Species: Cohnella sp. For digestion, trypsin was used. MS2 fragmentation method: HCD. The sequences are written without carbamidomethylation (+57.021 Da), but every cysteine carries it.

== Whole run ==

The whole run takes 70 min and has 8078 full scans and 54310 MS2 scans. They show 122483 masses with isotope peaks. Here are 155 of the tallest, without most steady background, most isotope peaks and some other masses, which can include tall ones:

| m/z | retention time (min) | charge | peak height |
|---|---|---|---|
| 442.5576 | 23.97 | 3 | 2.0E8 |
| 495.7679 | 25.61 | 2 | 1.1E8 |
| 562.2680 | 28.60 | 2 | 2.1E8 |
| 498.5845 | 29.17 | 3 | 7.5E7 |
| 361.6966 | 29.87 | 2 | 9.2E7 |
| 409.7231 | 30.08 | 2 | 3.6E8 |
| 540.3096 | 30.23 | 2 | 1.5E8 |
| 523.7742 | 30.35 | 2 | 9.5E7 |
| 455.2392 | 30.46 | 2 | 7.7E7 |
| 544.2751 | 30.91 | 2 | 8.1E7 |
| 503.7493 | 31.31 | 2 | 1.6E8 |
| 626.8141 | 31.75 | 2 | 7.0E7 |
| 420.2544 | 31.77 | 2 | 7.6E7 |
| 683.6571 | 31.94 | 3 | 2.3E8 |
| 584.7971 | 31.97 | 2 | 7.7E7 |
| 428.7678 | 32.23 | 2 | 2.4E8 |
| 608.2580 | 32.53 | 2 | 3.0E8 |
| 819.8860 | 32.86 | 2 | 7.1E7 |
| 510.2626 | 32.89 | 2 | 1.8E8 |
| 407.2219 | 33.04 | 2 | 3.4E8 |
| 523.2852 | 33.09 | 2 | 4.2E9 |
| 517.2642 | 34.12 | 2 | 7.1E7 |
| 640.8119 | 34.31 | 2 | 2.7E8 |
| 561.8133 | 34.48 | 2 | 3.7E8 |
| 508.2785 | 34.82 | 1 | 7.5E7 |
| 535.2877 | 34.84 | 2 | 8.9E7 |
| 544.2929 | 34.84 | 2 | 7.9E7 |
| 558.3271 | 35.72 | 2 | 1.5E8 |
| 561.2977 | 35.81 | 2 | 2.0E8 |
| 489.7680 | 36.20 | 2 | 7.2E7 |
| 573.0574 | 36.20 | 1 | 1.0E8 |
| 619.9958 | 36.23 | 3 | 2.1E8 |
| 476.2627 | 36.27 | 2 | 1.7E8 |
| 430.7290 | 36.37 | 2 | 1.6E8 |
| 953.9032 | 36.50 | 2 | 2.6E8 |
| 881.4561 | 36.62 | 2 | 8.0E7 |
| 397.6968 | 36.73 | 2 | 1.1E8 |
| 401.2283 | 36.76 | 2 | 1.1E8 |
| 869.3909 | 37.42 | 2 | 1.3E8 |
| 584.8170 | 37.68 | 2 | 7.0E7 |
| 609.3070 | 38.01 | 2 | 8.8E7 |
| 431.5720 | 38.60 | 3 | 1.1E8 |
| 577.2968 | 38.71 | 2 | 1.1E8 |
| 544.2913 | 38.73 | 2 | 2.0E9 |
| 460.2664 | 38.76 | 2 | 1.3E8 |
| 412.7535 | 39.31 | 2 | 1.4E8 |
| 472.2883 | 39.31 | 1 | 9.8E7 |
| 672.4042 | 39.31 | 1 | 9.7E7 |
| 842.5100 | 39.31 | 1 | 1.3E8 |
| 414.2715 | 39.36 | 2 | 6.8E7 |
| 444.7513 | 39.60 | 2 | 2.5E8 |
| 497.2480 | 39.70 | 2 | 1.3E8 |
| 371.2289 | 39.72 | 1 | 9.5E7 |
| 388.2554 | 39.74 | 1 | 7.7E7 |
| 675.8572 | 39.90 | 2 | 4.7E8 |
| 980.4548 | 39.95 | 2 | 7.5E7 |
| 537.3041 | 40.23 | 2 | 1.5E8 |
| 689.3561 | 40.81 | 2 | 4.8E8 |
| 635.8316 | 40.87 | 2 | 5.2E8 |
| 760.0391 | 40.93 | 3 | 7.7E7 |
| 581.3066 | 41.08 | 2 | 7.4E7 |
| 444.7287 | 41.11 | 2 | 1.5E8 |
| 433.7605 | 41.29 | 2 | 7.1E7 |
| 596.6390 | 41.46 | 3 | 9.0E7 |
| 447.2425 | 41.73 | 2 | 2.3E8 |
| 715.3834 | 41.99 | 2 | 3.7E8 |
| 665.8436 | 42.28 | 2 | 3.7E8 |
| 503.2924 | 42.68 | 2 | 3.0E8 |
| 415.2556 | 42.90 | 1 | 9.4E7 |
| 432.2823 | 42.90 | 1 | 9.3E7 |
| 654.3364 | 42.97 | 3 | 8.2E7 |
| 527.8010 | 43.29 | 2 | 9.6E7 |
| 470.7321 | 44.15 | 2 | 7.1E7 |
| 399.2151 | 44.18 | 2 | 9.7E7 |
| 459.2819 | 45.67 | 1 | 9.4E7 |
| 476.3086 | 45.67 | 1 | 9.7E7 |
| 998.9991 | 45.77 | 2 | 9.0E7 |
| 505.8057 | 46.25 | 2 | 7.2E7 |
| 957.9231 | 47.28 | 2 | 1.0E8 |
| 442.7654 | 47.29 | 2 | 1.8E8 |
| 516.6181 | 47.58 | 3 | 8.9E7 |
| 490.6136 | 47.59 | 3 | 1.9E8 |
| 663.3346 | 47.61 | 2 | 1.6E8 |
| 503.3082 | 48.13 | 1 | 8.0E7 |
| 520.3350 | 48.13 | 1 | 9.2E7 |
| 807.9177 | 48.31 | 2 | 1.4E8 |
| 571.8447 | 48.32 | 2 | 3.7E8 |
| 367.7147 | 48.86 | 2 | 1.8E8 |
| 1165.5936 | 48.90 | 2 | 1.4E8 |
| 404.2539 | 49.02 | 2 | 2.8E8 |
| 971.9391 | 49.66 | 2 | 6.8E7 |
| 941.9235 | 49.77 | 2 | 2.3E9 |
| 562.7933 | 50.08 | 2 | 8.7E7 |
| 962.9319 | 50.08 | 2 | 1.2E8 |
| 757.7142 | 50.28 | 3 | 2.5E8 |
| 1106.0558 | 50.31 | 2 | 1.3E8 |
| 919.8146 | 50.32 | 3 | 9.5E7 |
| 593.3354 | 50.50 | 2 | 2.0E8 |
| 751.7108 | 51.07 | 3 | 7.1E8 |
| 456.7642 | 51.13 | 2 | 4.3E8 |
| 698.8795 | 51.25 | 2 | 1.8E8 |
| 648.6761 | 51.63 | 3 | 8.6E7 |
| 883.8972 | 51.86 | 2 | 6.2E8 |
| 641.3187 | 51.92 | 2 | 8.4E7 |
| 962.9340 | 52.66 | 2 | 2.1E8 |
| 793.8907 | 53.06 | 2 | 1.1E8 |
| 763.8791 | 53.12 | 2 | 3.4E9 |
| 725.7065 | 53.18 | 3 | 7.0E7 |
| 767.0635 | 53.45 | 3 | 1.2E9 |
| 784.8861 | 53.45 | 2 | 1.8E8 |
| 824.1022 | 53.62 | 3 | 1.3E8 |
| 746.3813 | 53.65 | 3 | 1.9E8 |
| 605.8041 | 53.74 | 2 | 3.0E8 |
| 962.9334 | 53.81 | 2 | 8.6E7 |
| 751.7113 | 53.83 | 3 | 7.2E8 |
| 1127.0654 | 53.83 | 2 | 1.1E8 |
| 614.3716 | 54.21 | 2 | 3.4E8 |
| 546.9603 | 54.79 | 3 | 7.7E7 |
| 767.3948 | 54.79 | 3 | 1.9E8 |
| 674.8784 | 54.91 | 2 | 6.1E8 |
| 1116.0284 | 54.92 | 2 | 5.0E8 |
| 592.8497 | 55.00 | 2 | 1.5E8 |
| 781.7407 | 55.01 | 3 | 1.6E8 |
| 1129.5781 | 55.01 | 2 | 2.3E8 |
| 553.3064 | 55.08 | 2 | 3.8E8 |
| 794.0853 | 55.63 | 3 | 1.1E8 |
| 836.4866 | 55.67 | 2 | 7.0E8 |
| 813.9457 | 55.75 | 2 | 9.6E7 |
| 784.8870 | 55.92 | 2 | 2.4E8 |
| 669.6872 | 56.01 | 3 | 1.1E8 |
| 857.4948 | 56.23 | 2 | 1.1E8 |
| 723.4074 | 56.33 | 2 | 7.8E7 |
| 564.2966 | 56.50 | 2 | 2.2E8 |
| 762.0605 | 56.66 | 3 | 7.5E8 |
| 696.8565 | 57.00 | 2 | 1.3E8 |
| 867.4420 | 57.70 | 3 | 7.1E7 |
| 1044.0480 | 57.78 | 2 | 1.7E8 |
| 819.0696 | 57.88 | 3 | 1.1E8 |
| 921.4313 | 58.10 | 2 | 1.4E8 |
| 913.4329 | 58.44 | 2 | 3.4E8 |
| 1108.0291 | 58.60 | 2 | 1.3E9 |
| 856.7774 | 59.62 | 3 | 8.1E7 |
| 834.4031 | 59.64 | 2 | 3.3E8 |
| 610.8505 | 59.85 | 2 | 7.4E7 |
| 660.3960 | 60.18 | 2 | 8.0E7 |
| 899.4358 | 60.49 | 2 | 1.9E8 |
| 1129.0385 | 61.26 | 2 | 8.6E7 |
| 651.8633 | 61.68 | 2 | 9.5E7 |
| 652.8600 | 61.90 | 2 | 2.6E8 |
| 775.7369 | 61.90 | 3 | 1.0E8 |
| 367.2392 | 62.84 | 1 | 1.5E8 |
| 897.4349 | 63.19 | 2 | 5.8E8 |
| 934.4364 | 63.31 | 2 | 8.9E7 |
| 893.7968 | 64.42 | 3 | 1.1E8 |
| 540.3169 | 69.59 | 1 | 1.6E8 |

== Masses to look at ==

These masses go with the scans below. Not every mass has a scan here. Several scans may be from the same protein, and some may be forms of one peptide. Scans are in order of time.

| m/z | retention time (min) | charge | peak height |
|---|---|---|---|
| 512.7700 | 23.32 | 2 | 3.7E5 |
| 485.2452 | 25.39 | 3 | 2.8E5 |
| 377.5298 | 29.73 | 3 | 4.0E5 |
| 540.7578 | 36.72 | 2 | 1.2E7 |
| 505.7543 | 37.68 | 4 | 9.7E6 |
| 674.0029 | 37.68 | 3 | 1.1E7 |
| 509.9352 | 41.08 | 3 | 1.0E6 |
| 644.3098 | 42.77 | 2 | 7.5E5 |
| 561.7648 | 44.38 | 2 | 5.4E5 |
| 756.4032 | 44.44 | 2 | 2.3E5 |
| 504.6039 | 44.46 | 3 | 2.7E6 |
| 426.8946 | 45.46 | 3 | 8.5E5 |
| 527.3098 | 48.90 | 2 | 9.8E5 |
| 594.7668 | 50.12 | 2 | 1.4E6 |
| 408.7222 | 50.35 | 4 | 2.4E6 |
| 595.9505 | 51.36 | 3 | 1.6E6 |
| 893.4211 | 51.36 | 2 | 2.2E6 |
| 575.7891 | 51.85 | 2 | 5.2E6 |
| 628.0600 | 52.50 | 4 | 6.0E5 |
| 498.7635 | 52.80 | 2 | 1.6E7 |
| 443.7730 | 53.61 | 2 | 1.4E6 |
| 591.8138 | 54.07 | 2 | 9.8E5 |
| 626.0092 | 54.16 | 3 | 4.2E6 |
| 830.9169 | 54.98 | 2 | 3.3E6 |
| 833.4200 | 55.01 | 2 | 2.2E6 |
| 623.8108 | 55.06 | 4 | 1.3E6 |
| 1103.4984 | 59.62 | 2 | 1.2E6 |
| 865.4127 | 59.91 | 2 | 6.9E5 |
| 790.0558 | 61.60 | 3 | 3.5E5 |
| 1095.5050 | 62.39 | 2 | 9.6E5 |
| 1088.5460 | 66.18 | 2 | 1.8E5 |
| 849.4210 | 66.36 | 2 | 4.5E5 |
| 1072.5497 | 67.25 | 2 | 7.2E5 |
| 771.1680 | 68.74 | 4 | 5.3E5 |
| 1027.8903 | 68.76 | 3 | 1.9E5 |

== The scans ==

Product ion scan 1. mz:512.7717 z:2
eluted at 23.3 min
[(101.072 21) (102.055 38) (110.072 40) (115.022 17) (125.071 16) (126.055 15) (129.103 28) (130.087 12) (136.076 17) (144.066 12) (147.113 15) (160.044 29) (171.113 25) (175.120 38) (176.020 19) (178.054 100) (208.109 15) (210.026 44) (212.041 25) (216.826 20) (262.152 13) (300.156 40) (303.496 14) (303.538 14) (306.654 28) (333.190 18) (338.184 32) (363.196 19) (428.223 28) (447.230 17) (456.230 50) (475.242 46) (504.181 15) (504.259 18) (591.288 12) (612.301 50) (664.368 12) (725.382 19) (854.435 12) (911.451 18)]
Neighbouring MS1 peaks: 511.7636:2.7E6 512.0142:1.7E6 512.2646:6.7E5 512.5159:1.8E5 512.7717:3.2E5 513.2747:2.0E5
First choice: LGEIHHYR
Probability correct: 0.99
Competing matches: -
Interpreted peaks:
y(4)+: 612.301
y(7)++: 456.230
y(3)+: 475.242
Imm-H: 110.072
b(3)+: 300.156
Imm-E: 102.055
y(1)+: 175.120
y(2)+: 338.184
y(4)++: 306.654
b(2)+: 171.113
y(5)++: 363.196
y(5)+: 725.382
parent-NH3++: 504.259
y(7)+: 911.451
Imm-Y: 136.076
y(6)+: 854.435

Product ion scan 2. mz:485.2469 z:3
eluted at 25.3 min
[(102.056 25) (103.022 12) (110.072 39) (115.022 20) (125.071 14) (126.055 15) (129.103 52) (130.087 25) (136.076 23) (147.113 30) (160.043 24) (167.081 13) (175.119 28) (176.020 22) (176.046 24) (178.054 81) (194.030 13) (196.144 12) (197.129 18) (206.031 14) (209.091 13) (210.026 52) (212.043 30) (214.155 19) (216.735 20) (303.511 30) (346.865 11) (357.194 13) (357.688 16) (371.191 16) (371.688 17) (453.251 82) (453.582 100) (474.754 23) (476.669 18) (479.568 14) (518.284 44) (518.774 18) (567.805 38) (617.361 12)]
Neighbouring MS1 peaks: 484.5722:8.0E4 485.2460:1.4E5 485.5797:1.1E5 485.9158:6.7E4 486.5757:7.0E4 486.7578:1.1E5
First choice: EGETYEKGGDKLK
Probability correct: 0.25
Competing matches: -
Interpreted peaks:
y(1)-H2O+: 129.103
y(1)+: 147.113
y(1)-NH3+: 130.087
a(1)+: 102.056
Imm-Y: 136.076
parent-NH3+++: 479.568
y(6)+: 617.361

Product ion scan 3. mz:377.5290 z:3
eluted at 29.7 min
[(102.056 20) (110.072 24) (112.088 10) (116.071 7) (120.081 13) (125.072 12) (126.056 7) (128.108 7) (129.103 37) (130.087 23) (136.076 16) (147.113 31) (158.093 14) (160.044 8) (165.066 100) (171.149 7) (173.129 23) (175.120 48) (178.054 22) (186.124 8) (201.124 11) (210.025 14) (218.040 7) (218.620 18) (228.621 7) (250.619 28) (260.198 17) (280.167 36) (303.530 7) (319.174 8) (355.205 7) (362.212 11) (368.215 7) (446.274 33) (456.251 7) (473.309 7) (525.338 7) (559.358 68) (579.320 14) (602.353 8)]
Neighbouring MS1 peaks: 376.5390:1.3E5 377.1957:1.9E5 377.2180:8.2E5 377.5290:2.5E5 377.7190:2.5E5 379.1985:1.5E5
First choice: SM[Oxidation]HGVENVIK via the M+1 peak
Probability correct: 0.45
Competing matches: SMH[Oxidation]GVENVIK via the M+1 peak, 0.35
Interpreted peaks (first sequence):
y(1)-H2O+: 129.103
y(1)+: 147.113
Imm-H: 110.072
y(1)-NH3+: 130.087
Imm-E: 102.056
y(2)+: 260.198
y(5)+: 602.353
y(4)+: 473.309

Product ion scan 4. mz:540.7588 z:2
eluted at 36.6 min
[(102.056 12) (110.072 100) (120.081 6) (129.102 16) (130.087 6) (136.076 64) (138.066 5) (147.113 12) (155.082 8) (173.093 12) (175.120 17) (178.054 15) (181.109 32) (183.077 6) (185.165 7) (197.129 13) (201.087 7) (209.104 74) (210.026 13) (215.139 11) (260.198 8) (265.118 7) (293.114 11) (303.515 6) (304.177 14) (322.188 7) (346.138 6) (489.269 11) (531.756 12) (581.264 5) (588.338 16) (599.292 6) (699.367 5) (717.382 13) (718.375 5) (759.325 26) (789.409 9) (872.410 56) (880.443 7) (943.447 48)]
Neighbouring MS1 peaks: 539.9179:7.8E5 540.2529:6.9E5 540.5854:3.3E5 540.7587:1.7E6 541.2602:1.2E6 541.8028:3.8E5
First choice: HAICFNYR
Probability correct: 0.99
Competing matches: -
Interpreted peaks:
Imm-H: 110.072
b(2)+: 209.104
Imm-Y: 136.076
y(6)+: 872.410
y(7)+: 943.447
a(2)+: 181.109
y(5)+: 759.325
y(1)+: 175.120
b(3)-H2O+: 304.177
parent-H2O++: 531.756
b(3)+: 322.188
Imm-F: 120.081
y(4)+: 599.292

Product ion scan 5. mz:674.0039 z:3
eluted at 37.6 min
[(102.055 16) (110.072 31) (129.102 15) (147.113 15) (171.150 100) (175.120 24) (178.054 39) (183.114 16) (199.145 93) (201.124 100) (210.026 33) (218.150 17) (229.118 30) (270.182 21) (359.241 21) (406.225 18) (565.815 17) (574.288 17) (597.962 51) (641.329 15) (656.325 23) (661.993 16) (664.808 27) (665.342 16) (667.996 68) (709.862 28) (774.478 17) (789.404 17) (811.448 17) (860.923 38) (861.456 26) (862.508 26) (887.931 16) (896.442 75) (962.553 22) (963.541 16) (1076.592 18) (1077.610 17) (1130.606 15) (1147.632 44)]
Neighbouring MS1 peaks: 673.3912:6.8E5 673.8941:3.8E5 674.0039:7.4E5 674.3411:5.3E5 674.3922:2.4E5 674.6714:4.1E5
First choice: EVAGSGTHGDLNAHSIDLAR
Probability correct: 0.90
Competing matches: -
Interpreted peaks:
a(2)+: 201.124
y(18)++: 896.442
parent-H2O+++: 667.996
y(18)+++: 597.962
y(17)++: 860.923
Imm-H: 110.072
b(2)+: 229.118
y(13)++: 709.862
b(14)-H2O++: 664.808
y(1)+: 175.120
y(3)+: 359.241
y(7)++: 406.225
y(7)+: 811.448
y(17)+++: 574.288
b(18)++: 887.931
a(1)+: 102.055
y(12)++: 641.329

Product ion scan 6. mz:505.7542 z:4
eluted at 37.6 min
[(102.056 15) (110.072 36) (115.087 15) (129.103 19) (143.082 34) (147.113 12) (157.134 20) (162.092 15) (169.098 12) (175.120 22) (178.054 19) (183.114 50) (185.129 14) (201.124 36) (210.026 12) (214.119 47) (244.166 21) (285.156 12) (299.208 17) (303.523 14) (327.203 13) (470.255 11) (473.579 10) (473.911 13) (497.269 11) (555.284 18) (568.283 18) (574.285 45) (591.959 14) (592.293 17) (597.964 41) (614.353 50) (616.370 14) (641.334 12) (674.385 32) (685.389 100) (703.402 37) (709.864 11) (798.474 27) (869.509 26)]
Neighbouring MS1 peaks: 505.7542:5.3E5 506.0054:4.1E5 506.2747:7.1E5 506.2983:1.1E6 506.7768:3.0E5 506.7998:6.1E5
The same neutral mass as scan 5, in a different charge state and at about the same time. Recurring here: that scan's y(1)+, y(12)++, y(13)++, y(17)+++ and y(18)+++.
First choice: EVAGSGTHGDLNAHSIDLAR
Probability correct: 0.90
Competing matches: -
Interpreted peaks:
y(17)+++: 574.285
y(18)+++: 597.964
Imm-H: 110.072
a(2)+: 201.124
y(6)+: 674.385
y(1)+: 175.120
y(16)+++: 555.284
a(1)+: 102.056
y(13)+++ isotope: 473.911
y(12)++: 641.334
y(13)++: 709.864
y(13)+++: 473.579

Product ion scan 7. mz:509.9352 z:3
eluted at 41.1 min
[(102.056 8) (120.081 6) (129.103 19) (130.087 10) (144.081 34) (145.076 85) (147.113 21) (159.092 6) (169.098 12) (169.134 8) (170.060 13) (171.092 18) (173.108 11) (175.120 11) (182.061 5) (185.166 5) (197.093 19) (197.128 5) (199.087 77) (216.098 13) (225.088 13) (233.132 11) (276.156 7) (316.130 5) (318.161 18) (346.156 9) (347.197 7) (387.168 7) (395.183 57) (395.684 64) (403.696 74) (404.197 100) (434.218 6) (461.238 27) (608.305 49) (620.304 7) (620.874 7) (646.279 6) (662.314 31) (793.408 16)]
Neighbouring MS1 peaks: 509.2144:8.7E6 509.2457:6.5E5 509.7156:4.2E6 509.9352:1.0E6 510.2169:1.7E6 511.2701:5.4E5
First choice: M[Oxidation]IVITSPHISEER
Probability correct: 0.60
Competing matches: -
Interpreted peaks:
a(2)+: 233.132
y(1)+: 175.120
Imm-E: 102.056
y(7)++: 434.218
b(2)-CH4SO+: 197.128

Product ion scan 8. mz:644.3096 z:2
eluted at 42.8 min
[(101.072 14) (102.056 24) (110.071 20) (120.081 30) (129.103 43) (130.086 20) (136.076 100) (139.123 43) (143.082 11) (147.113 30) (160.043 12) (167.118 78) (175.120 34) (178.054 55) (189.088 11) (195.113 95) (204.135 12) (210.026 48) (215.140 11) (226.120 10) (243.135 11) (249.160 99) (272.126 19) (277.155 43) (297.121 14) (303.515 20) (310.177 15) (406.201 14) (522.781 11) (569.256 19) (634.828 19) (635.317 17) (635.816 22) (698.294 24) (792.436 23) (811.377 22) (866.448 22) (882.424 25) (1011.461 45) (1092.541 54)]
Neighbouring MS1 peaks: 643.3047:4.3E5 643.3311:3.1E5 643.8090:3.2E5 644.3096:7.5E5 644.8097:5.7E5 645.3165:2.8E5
First choice: YLEAIESGDYK
Probability correct: 0.99
Competing matches: -
Interpreted peaks:
Imm-Y: 136.076
a(2)+: 249.160
y(9)+: 1011.461
b(2)+: 277.155
y(1)-H2O+: 129.103
y(1)+: 147.113
y(8)+: 882.424
y(6)+: 698.294
Imm-E: 102.056
y(7)+: 811.377
y(1)-NH3+: 130.086
y(5)+: 569.256
y(2)+: 310.177
b(3)+: 406.201

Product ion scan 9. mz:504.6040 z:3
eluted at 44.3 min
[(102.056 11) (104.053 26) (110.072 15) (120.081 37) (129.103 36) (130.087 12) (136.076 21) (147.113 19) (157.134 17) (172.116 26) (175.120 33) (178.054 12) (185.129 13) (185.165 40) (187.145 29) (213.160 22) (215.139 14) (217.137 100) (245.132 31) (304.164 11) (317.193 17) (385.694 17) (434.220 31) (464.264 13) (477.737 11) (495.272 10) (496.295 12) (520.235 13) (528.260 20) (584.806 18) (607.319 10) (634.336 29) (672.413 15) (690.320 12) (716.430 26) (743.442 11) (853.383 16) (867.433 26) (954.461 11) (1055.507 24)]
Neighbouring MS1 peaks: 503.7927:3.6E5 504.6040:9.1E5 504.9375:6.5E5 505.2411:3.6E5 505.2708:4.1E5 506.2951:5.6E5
First choice: MIVITSPHISEER
Probability correct: 0.99
Competing matches: -
Interpreted peaks:
a(2)+: 217.137
int IV-CO: 185.165
y(1)+: 175.120
b(2)+: 245.132
y(7)++: 434.220
int IT-CO: 187.145
y(11)++: 634.336
y(7)+: 867.433
Imm-M: 104.053
y(9)+: 1055.507
int IV: 213.160
y(9)++: 528.260
y(10)++: 584.806
y(6)++: 385.694
Imm-H: 110.072
int IT: 215.139
y(4)+: 520.235
y(2)+: 304.164
y(8)++: 477.737
y(8)+: 954.461
Imm-E: 102.056

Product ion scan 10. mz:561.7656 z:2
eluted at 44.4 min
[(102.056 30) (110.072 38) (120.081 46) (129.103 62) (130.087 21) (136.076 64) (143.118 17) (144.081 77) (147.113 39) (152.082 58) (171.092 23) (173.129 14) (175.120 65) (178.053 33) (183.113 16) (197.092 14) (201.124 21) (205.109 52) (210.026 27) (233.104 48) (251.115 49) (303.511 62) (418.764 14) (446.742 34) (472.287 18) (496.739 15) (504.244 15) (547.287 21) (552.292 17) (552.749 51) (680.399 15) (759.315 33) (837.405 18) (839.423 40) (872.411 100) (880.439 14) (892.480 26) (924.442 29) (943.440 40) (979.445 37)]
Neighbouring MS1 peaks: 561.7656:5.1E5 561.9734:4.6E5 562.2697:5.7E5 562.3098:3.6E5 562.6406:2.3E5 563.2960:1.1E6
Against scan 4, the neutral mass is about 42.01 Da heavier. Shared peaks include scan 4's y(1)+, y(6)+ and y(7)+. Moved by the same mass: scan 4's b(2)+ to 251.115.
First choice: [Acetyl]-HAICFNYR
Probability correct: 0.80
Competing matches: -
Interpreted peaks:
y(6)+: 872.411
y(1)+: 175.120
Imm-Y: 136.076
a(1)+: 152.082
b(2)+: 251.115
b(2)-H2O+: 233.104
Imm-F: 120.081
y(7)+: 943.440
Imm-H: 110.072

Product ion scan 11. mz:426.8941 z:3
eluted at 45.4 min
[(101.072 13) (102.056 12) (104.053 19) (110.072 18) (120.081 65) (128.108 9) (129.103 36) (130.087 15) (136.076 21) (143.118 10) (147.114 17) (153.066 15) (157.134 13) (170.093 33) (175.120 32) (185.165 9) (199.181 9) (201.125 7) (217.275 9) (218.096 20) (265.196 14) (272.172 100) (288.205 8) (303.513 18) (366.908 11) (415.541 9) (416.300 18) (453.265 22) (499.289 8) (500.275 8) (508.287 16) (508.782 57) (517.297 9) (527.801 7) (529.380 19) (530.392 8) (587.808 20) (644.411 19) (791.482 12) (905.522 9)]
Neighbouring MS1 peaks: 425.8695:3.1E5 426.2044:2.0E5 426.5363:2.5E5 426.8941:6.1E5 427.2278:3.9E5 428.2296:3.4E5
First choice: NMQNFDLLRK
Probability correct: 0.99
Competing matches: -
Interpreted peaks:
Imm-F: 120.081
y(8)-NH3++: 508.782
y(1)-H2O+: 129.103
y(7)++: 453.265
a(2)+: 218.096
Imm-M: 104.053
y(5)+: 644.411
y(4)+: 529.380
y(3)+: 416.300
y(1)+: 147.114
y(8)-H2O++: 508.287
y(1)-NH3+: 130.087
y(4)++: 265.196
Imm-Q: 101.072
y(6)+: 791.482
y(8)++: 517.297
y(7)+: 905.522

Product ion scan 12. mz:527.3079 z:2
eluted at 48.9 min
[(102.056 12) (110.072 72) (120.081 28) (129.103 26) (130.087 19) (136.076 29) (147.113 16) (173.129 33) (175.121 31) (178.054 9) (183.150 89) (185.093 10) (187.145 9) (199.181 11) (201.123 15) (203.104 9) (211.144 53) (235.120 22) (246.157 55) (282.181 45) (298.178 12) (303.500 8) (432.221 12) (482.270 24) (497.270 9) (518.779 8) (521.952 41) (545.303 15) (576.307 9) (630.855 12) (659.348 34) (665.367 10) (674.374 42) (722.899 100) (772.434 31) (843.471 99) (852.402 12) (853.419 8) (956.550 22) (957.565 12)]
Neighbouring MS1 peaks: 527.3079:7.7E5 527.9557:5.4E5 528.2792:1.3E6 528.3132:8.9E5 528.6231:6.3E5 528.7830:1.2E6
First choice: PLALNLADAR
Probability correct: 0.99
Competing matches: -
Interpreted peaks:
y(8)+: 843.471
a(2)+: 183.150
y(2)+: 246.157
b(2)+: 211.144
b(3)+: 282.181
y(6)+: 659.348
y(1)+: 175.121
y(7)+: 772.434
y(9)+: 956.550
y(5)+: 545.303
y(4)+: 432.221

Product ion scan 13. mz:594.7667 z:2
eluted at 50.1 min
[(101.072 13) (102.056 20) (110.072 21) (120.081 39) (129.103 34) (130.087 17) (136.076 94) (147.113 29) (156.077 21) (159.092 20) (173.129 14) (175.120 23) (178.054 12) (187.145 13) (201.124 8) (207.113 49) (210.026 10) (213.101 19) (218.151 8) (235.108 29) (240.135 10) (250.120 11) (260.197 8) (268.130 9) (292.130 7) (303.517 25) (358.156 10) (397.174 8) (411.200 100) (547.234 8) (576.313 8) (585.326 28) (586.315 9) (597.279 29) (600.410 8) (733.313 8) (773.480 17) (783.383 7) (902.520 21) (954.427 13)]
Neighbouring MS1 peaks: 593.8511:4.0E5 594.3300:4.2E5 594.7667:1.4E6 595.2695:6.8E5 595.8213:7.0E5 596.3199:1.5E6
First choice: YAGNWWPTGH
Probability correct: 0.99
Competing matches: -
Interpreted peaks:
y(4)+: 411.200
Imm-Y: 136.076
a(2)+: 207.113
y(5)+: 597.279
b(2)+: 235.108
Imm-H: 110.072
y(1)+: 156.077
Imm-W: 159.092
y(2)+: 213.101
y(8)+: 954.427
b(3)+: 292.130

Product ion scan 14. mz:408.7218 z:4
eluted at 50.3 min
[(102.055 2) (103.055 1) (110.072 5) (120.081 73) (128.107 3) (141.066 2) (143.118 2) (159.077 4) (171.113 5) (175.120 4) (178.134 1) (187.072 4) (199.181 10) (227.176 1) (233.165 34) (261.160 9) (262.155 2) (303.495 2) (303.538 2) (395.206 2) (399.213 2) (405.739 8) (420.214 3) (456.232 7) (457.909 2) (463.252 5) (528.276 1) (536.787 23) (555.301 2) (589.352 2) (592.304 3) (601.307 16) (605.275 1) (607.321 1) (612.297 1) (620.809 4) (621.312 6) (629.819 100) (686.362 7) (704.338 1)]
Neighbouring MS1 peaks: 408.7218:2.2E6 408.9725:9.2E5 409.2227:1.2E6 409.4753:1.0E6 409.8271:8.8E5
First choice: FLIGEFDRVVGHSR
Probability correct: 0.99
Competing matches: -
Interpreted peaks:
y(11)++: 629.819
Imm-F: 120.081
a(2)+: 233.165
y(9)++: 536.787
y(10)++: 601.307
int LI-CO: 199.181
b(2)+: 261.160
y(7)++: 405.739
y(4)+: 456.232
y(12)++: 686.362
y(11)-NH3++: 621.312
y(8)++: 463.252
int IG: 171.113
Imm-H: 110.072
int GE-CO: 159.077
y(11)-H2O++: 620.809
y(1)+: 175.120
int GE: 187.072
y(11)+++: 420.214
y(10)-H2O++: 592.304
y(5)+: 555.301
y(3)+: 399.213
y(2)+: 262.155
int IG-CO: 143.118
Imm-E: 102.055
y(12)+++: 457.909
y(9)-NH3++: 528.276
int LI: 227.176

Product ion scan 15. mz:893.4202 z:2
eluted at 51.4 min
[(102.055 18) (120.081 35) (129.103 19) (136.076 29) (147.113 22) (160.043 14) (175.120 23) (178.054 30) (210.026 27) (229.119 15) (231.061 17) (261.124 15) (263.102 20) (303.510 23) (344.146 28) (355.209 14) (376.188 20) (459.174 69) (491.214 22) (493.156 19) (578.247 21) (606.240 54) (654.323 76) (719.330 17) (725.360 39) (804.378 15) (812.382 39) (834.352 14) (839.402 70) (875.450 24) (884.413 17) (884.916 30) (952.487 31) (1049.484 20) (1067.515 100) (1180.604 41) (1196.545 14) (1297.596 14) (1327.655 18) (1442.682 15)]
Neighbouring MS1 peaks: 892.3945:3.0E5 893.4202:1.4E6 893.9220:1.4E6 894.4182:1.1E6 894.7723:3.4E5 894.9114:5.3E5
First choice: DDIDFIDINAPSDAHK
Probability correct: 0.99
Competing matches: -
Interpreted peaks:
y(10)+: 1067.515
y(6)+: 654.323
y(8)+: 839.402
b(4)+: 459.174
b(5)+: 606.240
y(11)+: 1180.604
y(7)+: 725.360
Imm-F: 120.081
y(9)+: 952.487
parent-NH3++: 884.916
b(3)+: 344.146
y(1)+: 147.113
int DIDF: 491.214
a(5)+: 578.247
int DF: 263.102
int IDF: 376.188
y(1)-H2O+: 129.103
y(12)+: 1327.655
b(6)+: 719.330
parent-H2O++: 884.413
b(2)+: 231.061
y(13)+: 1442.682
int DI: 229.119
b(7)+: 834.352
y(3)+: 355.209

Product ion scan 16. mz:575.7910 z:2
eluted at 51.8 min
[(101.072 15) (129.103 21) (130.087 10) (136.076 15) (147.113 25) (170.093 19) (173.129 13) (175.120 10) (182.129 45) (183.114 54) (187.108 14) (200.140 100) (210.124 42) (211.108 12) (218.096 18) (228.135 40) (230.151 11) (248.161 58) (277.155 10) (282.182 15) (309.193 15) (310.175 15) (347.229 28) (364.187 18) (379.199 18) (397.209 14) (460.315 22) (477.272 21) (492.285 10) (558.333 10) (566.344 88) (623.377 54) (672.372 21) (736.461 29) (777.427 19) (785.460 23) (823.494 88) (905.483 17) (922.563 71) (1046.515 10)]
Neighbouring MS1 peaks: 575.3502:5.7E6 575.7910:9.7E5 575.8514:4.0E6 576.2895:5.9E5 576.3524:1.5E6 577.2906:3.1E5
First choice: NMQNFDLLR
Probability correct: 0.90
Competing matches: -
Interpreted peaks:
y(6)+: 777.427
a(2)+: 218.096
y(7)+: 905.483
Imm-Q: 101.072
y(1)+: 175.120
Probable co-eluting peptide: QVVSLYIVTK/2 at m/z 575.35, with y(1)+ 147.113, b(2)+ 228.135, y(2)+ 248.161, y(3)+ 347.229, y(4)+ 460.315, y(5)+ 623.377, y(6)+ 736.461, y(7)+ 823.494, y(8)+ 922.563

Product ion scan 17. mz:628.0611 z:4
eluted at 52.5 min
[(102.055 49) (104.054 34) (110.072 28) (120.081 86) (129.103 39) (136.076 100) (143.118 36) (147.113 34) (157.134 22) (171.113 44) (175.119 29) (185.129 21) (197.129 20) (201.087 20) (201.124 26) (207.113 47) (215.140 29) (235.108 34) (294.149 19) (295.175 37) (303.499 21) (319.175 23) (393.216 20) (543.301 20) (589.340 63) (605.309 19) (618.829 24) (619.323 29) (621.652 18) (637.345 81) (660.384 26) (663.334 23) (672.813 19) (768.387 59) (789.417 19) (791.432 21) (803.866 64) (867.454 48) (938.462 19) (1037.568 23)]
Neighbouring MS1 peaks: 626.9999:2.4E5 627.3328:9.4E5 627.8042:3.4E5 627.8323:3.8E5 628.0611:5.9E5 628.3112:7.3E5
First choice: AHSHAYKDVGMFFDLEAPVVM[Oxidation]K via the M+1 peak
Probability correct: 0.90
Competing matches: -
Interpreted peaks:
Imm-Y: 136.076
Imm-F: 120.081
b(14)++: 803.866
y(5)+: 589.340
Imm-E: 102.055
y(1)-H2O+: 129.103
y(5)++: 295.175
Imm-M: 104.054
y(1)+: 147.113
Imm-H: 110.072
y(6)+: 660.384
y(3)+: 393.216
y(2)+: 294.149
y(7)+: 789.417
b(12)++: 672.813

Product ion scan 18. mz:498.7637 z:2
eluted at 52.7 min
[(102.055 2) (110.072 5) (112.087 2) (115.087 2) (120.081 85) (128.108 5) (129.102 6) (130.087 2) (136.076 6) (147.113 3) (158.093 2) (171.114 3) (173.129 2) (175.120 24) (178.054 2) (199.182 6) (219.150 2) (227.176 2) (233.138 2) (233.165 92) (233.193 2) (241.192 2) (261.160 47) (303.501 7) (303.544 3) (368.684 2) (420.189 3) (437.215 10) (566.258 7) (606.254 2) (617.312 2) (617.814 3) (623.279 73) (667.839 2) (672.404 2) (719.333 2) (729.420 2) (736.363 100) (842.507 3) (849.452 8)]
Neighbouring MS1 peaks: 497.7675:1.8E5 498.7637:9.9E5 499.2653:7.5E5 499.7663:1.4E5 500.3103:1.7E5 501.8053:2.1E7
Relative to scan 14, the neutral mass is about 635.35 Da lighter. The peaks in common include that scan's b(2)+ and y(1)+. Moved by the same mass, divided by the ion's charge: that scan's y(12)++ to 368.684 (y(6)++ here).
First choice: FLIGEFDR
Probability correct: 0.99
Competing matches: -
Interpreted peaks:
y(6)+: 736.363
a(2)+: 233.165
Imm-F: 120.081
y(5)+: 623.279
b(2)+: 261.160
y(1)+: 175.120
y(3)+: 437.215
y(7)+: 849.452
y(4)+: 566.258
int LI-CO: 199.182
int IG: 171.114
y(3)-NH3+: 420.189
y(1)-NH3+: 158.093
y(6)++: 368.684
Imm-E: 102.055
y(5)-NH3+: 606.254
y(6)-NH3+: 719.333
int LI: 227.176
Imm-R-NH3: 112.087

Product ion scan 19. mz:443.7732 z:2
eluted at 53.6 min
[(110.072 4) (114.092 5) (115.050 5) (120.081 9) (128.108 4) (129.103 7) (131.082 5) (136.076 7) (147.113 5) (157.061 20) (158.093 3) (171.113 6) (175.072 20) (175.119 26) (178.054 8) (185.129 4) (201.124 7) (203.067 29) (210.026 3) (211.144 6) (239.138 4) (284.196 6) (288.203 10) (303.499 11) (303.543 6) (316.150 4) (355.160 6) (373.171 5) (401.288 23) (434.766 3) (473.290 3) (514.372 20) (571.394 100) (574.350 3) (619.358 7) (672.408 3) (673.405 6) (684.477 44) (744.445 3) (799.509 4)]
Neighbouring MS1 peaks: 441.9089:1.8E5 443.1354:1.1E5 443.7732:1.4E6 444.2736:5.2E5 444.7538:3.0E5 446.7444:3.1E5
First choice: SDLGLLLR
Probability correct: 0.99
Competing matches: -
Interpreted peaks:
y(5)+: 571.394
y(6)+: 684.477
b(2)+: 203.067
y(1)+: 175.119
y(3)+: 401.288
y(4)+: 514.372
a(2)+: 175.072
y(2)+: 288.203
b(4)-H2O+: 355.160
int LG: 171.113
int LGL: 284.196
b(4)+: 373.171
y(7)+: 799.509
b(3)+: 316.150
y(1)-NH3+: 158.093
parent-H2O++: 434.766

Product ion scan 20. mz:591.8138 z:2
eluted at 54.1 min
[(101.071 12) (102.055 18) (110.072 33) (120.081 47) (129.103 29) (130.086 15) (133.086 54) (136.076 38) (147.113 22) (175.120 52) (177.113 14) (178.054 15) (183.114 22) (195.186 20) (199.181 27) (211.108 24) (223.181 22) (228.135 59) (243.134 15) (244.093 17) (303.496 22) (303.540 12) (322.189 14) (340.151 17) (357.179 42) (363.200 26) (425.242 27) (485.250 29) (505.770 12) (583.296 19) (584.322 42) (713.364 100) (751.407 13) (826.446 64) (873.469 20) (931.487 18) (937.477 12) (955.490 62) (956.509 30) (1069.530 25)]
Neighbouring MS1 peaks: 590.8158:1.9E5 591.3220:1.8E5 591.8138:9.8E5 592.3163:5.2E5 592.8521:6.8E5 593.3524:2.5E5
First choice: LNELEVYFR
Probability correct: 0.99
Competing matches: -
Interpreted peaks:
y(5)+: 713.364
y(6)+: 826.446
y(7)+: 955.490
b(2)+: 228.135
y(1)+: 175.120
Imm-F: 120.081
b(3)+: 357.179
y(4)+: 584.322
Imm-Y: 136.076
y(3)+: 485.250
y(8)+: 1069.530
b(2)-NH3+: 211.108
parent-NH3++: 583.296
Imm-E: 102.055
int NE: 244.093
b(3)-NH3+: 340.151
int EL: 243.134
y(2)+: 322.189
y(7)-H2O+: 937.477

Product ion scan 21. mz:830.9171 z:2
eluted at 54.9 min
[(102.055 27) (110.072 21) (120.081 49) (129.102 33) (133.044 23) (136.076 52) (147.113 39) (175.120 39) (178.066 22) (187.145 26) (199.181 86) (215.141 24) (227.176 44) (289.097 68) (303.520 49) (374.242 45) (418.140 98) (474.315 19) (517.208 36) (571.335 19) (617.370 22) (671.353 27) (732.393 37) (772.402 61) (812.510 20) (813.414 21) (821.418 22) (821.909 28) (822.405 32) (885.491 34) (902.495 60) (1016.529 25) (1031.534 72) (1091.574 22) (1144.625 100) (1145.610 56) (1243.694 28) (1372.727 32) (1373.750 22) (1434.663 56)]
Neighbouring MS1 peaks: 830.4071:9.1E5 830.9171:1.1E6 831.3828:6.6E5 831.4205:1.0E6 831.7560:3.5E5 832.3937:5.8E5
First choice: CQEVLEAVDLSIER
Probability correct: 0.99
Competing matches: -
Interpreted peaks:
y(10)+: 1144.625
b(3)+: 418.140
y(9)+: 1031.534
b(2)+: 289.097
y(8)+: 902.495
y(1)+: 175.120
y(6)+: 732.393
b(4)+: 517.208
parent-NH3++: 822.405
y(12)+: 1372.727
parent-H2O++: 821.909
y(11)+: 1243.694
Imm-E: 102.055
a(1)+: 133.044
y(5)+: 617.370

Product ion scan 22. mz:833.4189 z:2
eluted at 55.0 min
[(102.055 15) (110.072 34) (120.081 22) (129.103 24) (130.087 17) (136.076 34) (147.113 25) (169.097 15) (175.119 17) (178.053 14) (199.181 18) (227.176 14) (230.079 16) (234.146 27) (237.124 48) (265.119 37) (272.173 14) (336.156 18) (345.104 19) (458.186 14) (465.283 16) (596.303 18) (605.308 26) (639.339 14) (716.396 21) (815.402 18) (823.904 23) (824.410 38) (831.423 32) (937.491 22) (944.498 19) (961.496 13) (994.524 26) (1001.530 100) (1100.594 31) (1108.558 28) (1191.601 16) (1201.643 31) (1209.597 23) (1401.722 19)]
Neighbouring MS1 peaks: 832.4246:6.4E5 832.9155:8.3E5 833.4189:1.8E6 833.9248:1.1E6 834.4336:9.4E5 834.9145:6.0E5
First choice: TYAETVGLDAEEVLR
Probability correct: 0.99
Competing matches: -
Interpreted peaks:
y(9)+: 1001.530
a(2)+: 237.124
parent-H2O++: 824.410
b(2)+: 265.119
Imm-Y: 136.076
y(7)+: 831.423
y(11)+: 1201.643
y(10)+: 1100.594
y(6)+: 716.396
y(8)+: 944.498
y(13)+: 1401.722
b(3)+: 336.156
y(1)+: 175.119
Imm-E: 102.055

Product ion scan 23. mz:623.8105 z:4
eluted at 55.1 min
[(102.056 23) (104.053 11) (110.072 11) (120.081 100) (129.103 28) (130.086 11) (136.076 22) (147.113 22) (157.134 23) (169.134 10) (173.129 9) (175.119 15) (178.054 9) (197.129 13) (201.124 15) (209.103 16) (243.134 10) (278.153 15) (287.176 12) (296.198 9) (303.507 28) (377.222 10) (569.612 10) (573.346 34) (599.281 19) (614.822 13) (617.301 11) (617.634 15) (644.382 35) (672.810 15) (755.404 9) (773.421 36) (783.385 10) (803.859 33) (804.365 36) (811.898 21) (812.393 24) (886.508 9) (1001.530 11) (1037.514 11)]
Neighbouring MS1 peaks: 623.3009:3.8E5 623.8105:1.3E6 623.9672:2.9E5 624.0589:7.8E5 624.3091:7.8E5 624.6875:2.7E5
First choice: AHSHAYKDVGMFFDLEAPVVMK
Probability correct: 0.99
Competing matches: -
Interpreted peaks:
Imm-F: 120.081
b(14)++ isotope: 804.365
y(7)+: 773.421
y(6)+: 644.382
y(5)+: 573.346
b(14)++: 803.859
y(1)-H2O+: 129.103
Imm-E: 102.056
y(1)+: 147.113
Imm-Y: 136.076
b(11)++: 599.281
b(2)+: 209.103
b(12)++: 672.810
y(2)+: 278.153
int PV: 197.129
y(5)++: 287.176
y(1)-NH3+: 130.086
y(9)+: 1001.530
Imm-H: 110.072
Imm-M: 104.053
int PV-CO: 169.134
int LE: 243.134
y(14)-NH3++: 783.385
y(3)+: 377.222
int PVV: 296.198
y(8)+: 886.508
y(7)-H2O+: 755.404

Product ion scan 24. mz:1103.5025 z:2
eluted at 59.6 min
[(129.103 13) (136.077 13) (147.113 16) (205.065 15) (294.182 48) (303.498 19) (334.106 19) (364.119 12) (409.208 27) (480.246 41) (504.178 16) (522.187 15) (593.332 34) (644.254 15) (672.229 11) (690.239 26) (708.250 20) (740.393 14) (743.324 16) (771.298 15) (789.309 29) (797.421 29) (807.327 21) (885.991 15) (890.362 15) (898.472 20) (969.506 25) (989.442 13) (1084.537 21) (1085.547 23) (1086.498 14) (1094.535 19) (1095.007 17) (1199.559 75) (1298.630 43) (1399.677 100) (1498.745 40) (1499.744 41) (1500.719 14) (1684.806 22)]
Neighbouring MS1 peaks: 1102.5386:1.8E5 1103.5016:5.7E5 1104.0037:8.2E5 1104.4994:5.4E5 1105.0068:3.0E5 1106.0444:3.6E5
First choice: GTSEM[Oxidation]GEVTVDDATGFLADFK
Probability correct: 0.99
Competing matches: -
Interpreted peaks:
y(13)+: 1399.677
y(11)+: 1199.559
y(2)+: 294.182
y(12)+: 1298.630
y(4)+: 480.246
y(14)+ isotope: 1499.744
y(14)+: 1498.745
y(5)+: 593.332
y(7)+: 797.421
b(8)-H2O+: 789.309
y(3)+: 409.208
b(7)-H2O+: 690.239
y(9)+: 969.506
y(10)+ isotope: 1085.547
y(16)+: 1684.806
y(10)+: 1084.537
b(8)+: 807.327
y(8)+: 898.472
b(7)+: 708.250
int EM[Oxidation]G: 334.106
y(1)+: 147.113
b(8)-CH4SO+: 743.324
b(5)-H2O+: 504.178
int M[Oxidation]G: 205.065
b(9)-H2O+: 890.362
b(5)+: 522.187
b(7)-CH4SO+: 644.254
y(6)+: 740.393
y(1)-H2O+: 129.103
int SEM[Oxidation]: 364.119

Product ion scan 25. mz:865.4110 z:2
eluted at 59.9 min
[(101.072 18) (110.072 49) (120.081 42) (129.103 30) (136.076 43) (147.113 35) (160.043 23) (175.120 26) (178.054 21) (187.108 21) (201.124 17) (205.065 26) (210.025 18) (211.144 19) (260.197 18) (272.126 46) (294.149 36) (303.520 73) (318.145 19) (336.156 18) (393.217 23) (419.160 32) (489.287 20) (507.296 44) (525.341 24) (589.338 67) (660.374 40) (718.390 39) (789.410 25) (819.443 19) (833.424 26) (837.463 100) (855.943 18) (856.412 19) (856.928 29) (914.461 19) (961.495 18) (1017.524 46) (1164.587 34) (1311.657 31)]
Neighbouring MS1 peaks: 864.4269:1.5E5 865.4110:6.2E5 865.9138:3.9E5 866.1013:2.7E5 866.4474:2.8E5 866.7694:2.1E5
First choice: DVGM[Oxidation]FFDLEAPVVM[Oxidation]K
Probability correct: 0.99
Competing matches: -
Interpreted peaks:
y(5)+: 589.338
b(3)+: 272.126
y(9)+: 1017.524
Imm-F: 120.081
y(6)+: 660.374
y(2)+: 294.149
y(1)+: 147.113
y(10)+: 1164.587
b(4)+: 419.160
y(11)+: 1311.657
y(1)-H2O+: 129.103
y(7)+: 789.410
y(5)-CH4SO+: 525.341
y(3)+: 393.217
a(2)+: 187.108
parent-H2O++: 856.412

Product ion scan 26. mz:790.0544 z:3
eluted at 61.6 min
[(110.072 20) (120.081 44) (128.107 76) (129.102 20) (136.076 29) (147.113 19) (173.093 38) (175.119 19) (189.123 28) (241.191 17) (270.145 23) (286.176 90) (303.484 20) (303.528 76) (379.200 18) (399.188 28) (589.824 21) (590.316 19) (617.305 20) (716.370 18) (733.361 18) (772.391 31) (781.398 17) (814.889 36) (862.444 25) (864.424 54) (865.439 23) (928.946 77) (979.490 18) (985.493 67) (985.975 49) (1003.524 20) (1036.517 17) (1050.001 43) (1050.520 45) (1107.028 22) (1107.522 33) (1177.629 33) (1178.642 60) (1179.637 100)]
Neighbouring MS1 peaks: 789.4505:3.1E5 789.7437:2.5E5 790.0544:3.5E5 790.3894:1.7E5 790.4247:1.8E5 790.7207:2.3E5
First choice: [Acetyl]-LNELEVYFREDEPELAGFR
Probability correct: 0.60
Competing matches: -
Interpreted peaks:
y(15)++: 928.946
a(1)+: 128.107
y(16)++: 985.493
y(14)++: 864.424
b(8)+: 1050.520
Imm-F: 120.081
y(17)++: 1050.001
y(13)++: 814.889
y(18)++ isotope: 1107.522
y(7)-NH3+: 772.391
Imm-Y: 136.076
b(3)+: 399.188
b(2)+: 270.145
y(18)++: 1107.028
y(1)+: 175.119
y(12)++: 733.361

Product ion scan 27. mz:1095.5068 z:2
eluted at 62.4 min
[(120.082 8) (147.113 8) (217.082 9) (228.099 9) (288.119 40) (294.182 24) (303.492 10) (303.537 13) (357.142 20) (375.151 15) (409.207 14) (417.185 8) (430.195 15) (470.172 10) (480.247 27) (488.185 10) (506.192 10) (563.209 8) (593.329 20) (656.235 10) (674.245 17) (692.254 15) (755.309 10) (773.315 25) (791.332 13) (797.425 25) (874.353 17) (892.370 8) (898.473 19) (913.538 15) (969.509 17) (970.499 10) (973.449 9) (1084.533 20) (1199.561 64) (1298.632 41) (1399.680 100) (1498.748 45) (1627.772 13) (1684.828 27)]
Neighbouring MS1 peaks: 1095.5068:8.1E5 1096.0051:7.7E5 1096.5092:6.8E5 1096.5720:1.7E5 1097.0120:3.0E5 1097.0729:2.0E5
Relative to scan 24, this peptide measures about 15.99 Da lighter. The peaks in common include scan 24's y(8)+, y(9)+, y(10)+, y(11)+, y(12)+, y(13)+, y(14)+ and y(16)+. Shifted by that mass: that scan's b(5)+ to 506.192, b(7)+ to 692.254, b(8)+ to 791.332.
First choice: GTSEMGEVTVDDATGFLADFK
Probability correct: 0.99
Competing matches: -
Interpreted peaks:
y(13)+: 1399.680
y(11)+: 1199.561
y(14)+: 1498.748
y(12)+: 1298.632
int DAT: 288.119
y(16)+: 1684.828
y(4)+: 480.247
y(7)+: 797.425
b(8)-H2O+: 773.315
y(2)+: 294.182
y(10)+: 1084.533
y(5)+: 593.329
b(4)-H2O+: 357.142
y(8)+: 898.473
y(9)+: 969.509
b(7)-H2O+: 674.245
b(9)-H2O+: 874.353
b(7)+: 692.254
b(4)+: 375.151
y(3)+: 409.207
b(8)+: 791.332
y(15)+: 1627.772
b(5)-H2O+: 488.185
b(5)+: 506.192
b(3)-H2O+: 228.099
int SE: 217.082
y(1)+: 147.113
b(6)+: 563.209
b(9)+: 892.370
Imm-F: 120.082
int MGEV: 417.185

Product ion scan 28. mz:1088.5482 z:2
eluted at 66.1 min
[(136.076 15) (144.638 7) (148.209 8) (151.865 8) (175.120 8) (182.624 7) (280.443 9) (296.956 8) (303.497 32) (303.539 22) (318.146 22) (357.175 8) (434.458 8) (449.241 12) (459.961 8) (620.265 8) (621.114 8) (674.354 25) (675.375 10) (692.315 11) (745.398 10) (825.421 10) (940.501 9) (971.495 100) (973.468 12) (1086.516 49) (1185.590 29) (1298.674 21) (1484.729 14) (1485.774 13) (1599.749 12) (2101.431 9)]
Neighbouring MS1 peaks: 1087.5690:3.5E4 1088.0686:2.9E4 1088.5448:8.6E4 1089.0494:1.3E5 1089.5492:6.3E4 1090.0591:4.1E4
First choice: ATYLQDWLVDPEAPLAW[Dioxidation]R
Probability correct: 0.85
Competing matches: -
Interpreted peaks:
y(8)+: 971.495
y(9)+: 1086.516
y(10)+: 1185.590
y(5)+: 674.354
b(3)-H2O+: 318.146
y(11)+: 1298.674
Imm-Y: 136.076
y(12)+: 1484.729
b(14)+: 1599.749
b(4)+: 449.241
b(8)-H2O+: 973.468
b(6)+: 692.315
y(6)+: 745.398
y(1)+: 175.120
int LQD: 357.175

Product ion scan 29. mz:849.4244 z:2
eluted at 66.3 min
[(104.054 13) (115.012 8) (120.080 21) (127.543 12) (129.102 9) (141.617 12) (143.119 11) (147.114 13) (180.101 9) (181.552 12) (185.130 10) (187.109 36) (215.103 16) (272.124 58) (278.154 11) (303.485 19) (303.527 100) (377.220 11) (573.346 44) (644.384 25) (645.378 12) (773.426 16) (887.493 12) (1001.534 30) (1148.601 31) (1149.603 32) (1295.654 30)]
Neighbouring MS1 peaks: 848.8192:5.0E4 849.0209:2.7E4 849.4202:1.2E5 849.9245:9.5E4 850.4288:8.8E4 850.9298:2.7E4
Compared with scan 23, this peptide measures about 794.38 Da lighter. Recurring here: scan 23's y(1)+, y(2)+, y(3)+, y(5)+, y(6)+, y(7)+ and y(9)+.
First choice: DVGMFFDLEAPVVMK
Probability correct: 0.99
Competing matches: -
Interpreted peaks:
b(3)+: 272.124
y(5)+: 573.346
a(2)+: 187.109
y(10)+ isotope: 1149.603
y(10)+: 1148.601
y(11)+: 1295.654
y(9)+: 1001.534
y(6)+: 644.384
Imm-F: 120.080
y(7)+: 773.426
b(2)+: 215.103
y(1)+: 147.114
Imm-M: 104.054
y(2)+: 278.154
y(3)+: 377.220
y(1)-H2O+: 129.102

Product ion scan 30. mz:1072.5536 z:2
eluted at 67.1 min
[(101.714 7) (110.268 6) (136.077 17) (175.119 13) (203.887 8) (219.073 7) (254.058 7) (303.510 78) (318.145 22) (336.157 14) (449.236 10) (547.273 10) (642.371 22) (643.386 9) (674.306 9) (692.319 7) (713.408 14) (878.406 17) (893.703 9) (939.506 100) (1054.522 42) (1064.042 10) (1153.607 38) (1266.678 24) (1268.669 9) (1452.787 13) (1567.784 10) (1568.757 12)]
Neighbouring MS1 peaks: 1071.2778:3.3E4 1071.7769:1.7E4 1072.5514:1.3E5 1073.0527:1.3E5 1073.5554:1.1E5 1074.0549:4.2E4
Against scan 28, this peptide measures about 31.99 Da lighter. Recurring here: that scan's b(4)+, b(6)+ and y(1)+. Shifted by that mass: scan 28's y(5)+ to 642.371, y(6)+ to 713.408, y(8)+ to 939.506, y(9)+ to 1054.522, y(10)+ to 1153.607.
First choice: ATYLQDWLVDPEAPLAWR
Probability correct: 0.99
Competing matches: -
Interpreted peaks:
y(8)+: 939.506
y(9)+: 1054.522
y(10)+: 1153.607
y(11)+: 1266.678
b(3)-H2O+: 318.145
y(5)+: 642.371
Imm-Y: 136.077
b(7)+: 878.406
y(6)+: 713.408
b(3)+: 336.157
y(12)+: 1452.787
y(1)+: 175.119
b(4)+: 449.236
parent-NH3++: 1064.042
y(13)+: 1567.784
b(6)-H2O+: 674.306
b(6)+: 692.319

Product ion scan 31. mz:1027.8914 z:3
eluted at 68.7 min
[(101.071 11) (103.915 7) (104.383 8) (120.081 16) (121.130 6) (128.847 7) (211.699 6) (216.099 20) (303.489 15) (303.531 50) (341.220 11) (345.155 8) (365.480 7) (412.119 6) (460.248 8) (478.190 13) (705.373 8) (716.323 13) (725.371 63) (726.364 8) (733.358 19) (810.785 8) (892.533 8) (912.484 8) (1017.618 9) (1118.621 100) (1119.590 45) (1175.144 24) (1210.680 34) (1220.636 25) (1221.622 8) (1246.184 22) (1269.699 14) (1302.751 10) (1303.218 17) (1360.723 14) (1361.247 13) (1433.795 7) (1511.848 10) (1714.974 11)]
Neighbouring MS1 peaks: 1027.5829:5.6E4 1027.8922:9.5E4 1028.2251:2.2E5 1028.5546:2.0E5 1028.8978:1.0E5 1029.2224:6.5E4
First choice: NTFDLAAIPVIQQLSHLPVIADPSHATGR
Probability correct: 0.90
Competing matches: -
Interpreted peaks:
y(21)++: 1118.621
y(7)+: 725.371
y(23)++: 1210.680
y(12)+: 1220.636
y(22)++: 1175.144
y(24)++: 1246.184
b(2)+: 216.099
b(7)+: 733.358
Imm-F: 120.081
b(7)-NH3+: 716.323
b(4)+: 478.190
int VIQ: 341.220
Imm-Q: 101.071
y(25)++: 1302.751
b(3)-H2O+: 345.155
y(27)++: 1433.795

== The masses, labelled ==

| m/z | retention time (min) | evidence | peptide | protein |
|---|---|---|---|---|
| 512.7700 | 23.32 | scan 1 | LGEIHHYR | Gfo/Idh/MocA family oxidoreductase (A0ABT6TK90) |
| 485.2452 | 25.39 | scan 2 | EGETYEKGGDKLK (only a guess) | - |
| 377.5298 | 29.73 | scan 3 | SM[Oxidation]HGVENVIK via the M+1 peak (only a guess) | aroF, if the peptide is right |
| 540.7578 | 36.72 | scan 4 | HAICFNYR | Gfo/Idh/MocA family oxidoreductase (A0ABT6TK90) |
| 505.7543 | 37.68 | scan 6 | EVAGSGTHGDLNAHSIDLAR | Gfo/Idh/MocA family oxidoreductase (A0ABT6TK90) |
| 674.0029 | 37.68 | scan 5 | EVAGSGTHGDLNAHSIDLAR | Gfo/Idh/MocA family oxidoreductase (A0ABT6TK90) |
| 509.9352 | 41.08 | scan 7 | M[Oxidation]IVITSPHISEER (uncertain) | aroF, if the peptide is right |
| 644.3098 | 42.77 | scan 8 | YLEAIESGDYK | Helix-turn-helix domain-containing protein (A0ABT6TH33) |
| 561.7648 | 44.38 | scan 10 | [Acetyl]-HAICFNYR (uncertain) | Gfo/Idh/MocA family oxidoreductase (A0ABT6TK90), if the peptide is right |
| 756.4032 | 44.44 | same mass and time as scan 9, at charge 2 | MIVITSPHISEER | aroF |
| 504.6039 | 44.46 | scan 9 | MIVITSPHISEER | aroF |
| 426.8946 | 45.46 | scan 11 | NMQNFDLLRK | aroF |
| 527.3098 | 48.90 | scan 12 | PLALNLADAR | Gfo/Idh/MocA family oxidoreductase (A0ABT6TK90) |
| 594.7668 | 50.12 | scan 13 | YAGNWWPTGH | Gfo/Idh/MocA family oxidoreductase (A0ABT6TK90) |
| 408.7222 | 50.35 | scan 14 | FLIGEFDRVVGHSR | Gfo/Idh/MocA family oxidoreductase (A0ABT6TK90) |
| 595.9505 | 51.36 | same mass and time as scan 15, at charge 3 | DDIDFIDINAPSDAHK | Gfo/Idh/MocA family oxidoreductase (A0ABT6TK90) |
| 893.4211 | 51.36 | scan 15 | DDIDFIDINAPSDAHK | Gfo/Idh/MocA family oxidoreductase (A0ABT6TK90) |
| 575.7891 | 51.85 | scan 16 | NMQNFDLLR | aroF |
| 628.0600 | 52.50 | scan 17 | AHSHAYKDVGMFFDLEAPVVM[Oxidation]K via the M+1 peak | Gfo/Idh/MocA family oxidoreductase (A0ABT6TK90) |
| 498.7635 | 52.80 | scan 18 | FLIGEFDR | Gfo/Idh/MocA family oxidoreductase (A0ABT6TK90) |
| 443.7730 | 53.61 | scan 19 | SDLGLLLR | Helix-turn-helix domain-containing protein (A0ABT6TH33) |
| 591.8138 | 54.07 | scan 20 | LNELEVYFR | Gfo/Idh/MocA family oxidoreductase (A0ABT6TK90) |
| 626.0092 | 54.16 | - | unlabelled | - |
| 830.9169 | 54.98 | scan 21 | CQEVLEAVDLSIER | Gfo/Idh/MocA family oxidoreductase (A0ABT6TK90) |
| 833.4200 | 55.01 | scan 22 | TYAETVGLDAEEVLR | Helix-turn-helix domain-containing protein (A0ABT6TH33) |
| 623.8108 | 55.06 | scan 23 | AHSHAYKDVGMFFDLEAPVVMK | Gfo/Idh/MocA family oxidoreductase (A0ABT6TK90) |
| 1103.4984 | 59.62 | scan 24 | GTSEM[Oxidation]GEVTVDDATGFLADFK | Gfo/Idh/MocA family oxidoreductase (A0ABT6TK90) |
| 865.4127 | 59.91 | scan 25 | DVGM[Oxidation]FFDLEAPVVM[Oxidation]K | Gfo/Idh/MocA family oxidoreductase (A0ABT6TK90) |
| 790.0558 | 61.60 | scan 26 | [Acetyl]-LNELEVYFREDEPELAGFR (uncertain) | Gfo/Idh/MocA family oxidoreductase (A0ABT6TK90), if the peptide is right |
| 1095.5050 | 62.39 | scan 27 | GTSEMGEVTVDDATGFLADFK | Gfo/Idh/MocA family oxidoreductase (A0ABT6TK90) |
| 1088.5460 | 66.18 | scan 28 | ATYLQDWLVDPEAPLAW[Dioxidation]R | Gfo/Idh/MocA family oxidoreductase (A0ABT6TK90) |
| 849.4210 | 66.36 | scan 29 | DVGMFFDLEAPVVMK | Gfo/Idh/MocA family oxidoreductase (A0ABT6TK90) |
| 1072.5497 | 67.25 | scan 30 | ATYLQDWLVDPEAPLAWR | Gfo/Idh/MocA family oxidoreductase (A0ABT6TK90) |
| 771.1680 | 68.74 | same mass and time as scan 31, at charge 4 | NTFDLAAIPVIQQLSHLPVIADPSHATGR | aroF |
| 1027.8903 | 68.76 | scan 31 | NTFDLAAIPVIQQLSHLPVIADPSHATGR | aroF |

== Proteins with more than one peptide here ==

- Scans 1, 4, 5, 6, 12, 13, 14, 15, 17, 18, 20, 21, 23, 24, 25, 27, 28, 29 and 30: 14 peptides of Gfo/Idh/MocA family oxidoreductase (KB449_19400, A0ABT6TK90, Cohnella hashimotonis). These scans cover residues 10-31, 64-79, 97-106, 119-126, 143-168, 172-205, 224-244, 282-290, 311-320 and 355-368 of its 377 residues. Scans 10 and 26 may belong here too.
- Scans 8, 19 and 22: 3 peptides of Helix-turn-helix domain-containing protein (KB449_14290, A0ABT6TH33, Cohnella hashimotonis). These scans cover residues 2-9, 32-42 and 56-70 of its 290 residues.
- Scans 9, 11, 16 and 31: 4 peptides of 3-deoxy-7-phosphoheptulonate synthase (aroF, A0ABT6TCX7, Cohnella hashimotonis). These scans cover residues 1-13, 187-196 and 248-276 of its 353 residues. Scans 3 and 7 may belong here too.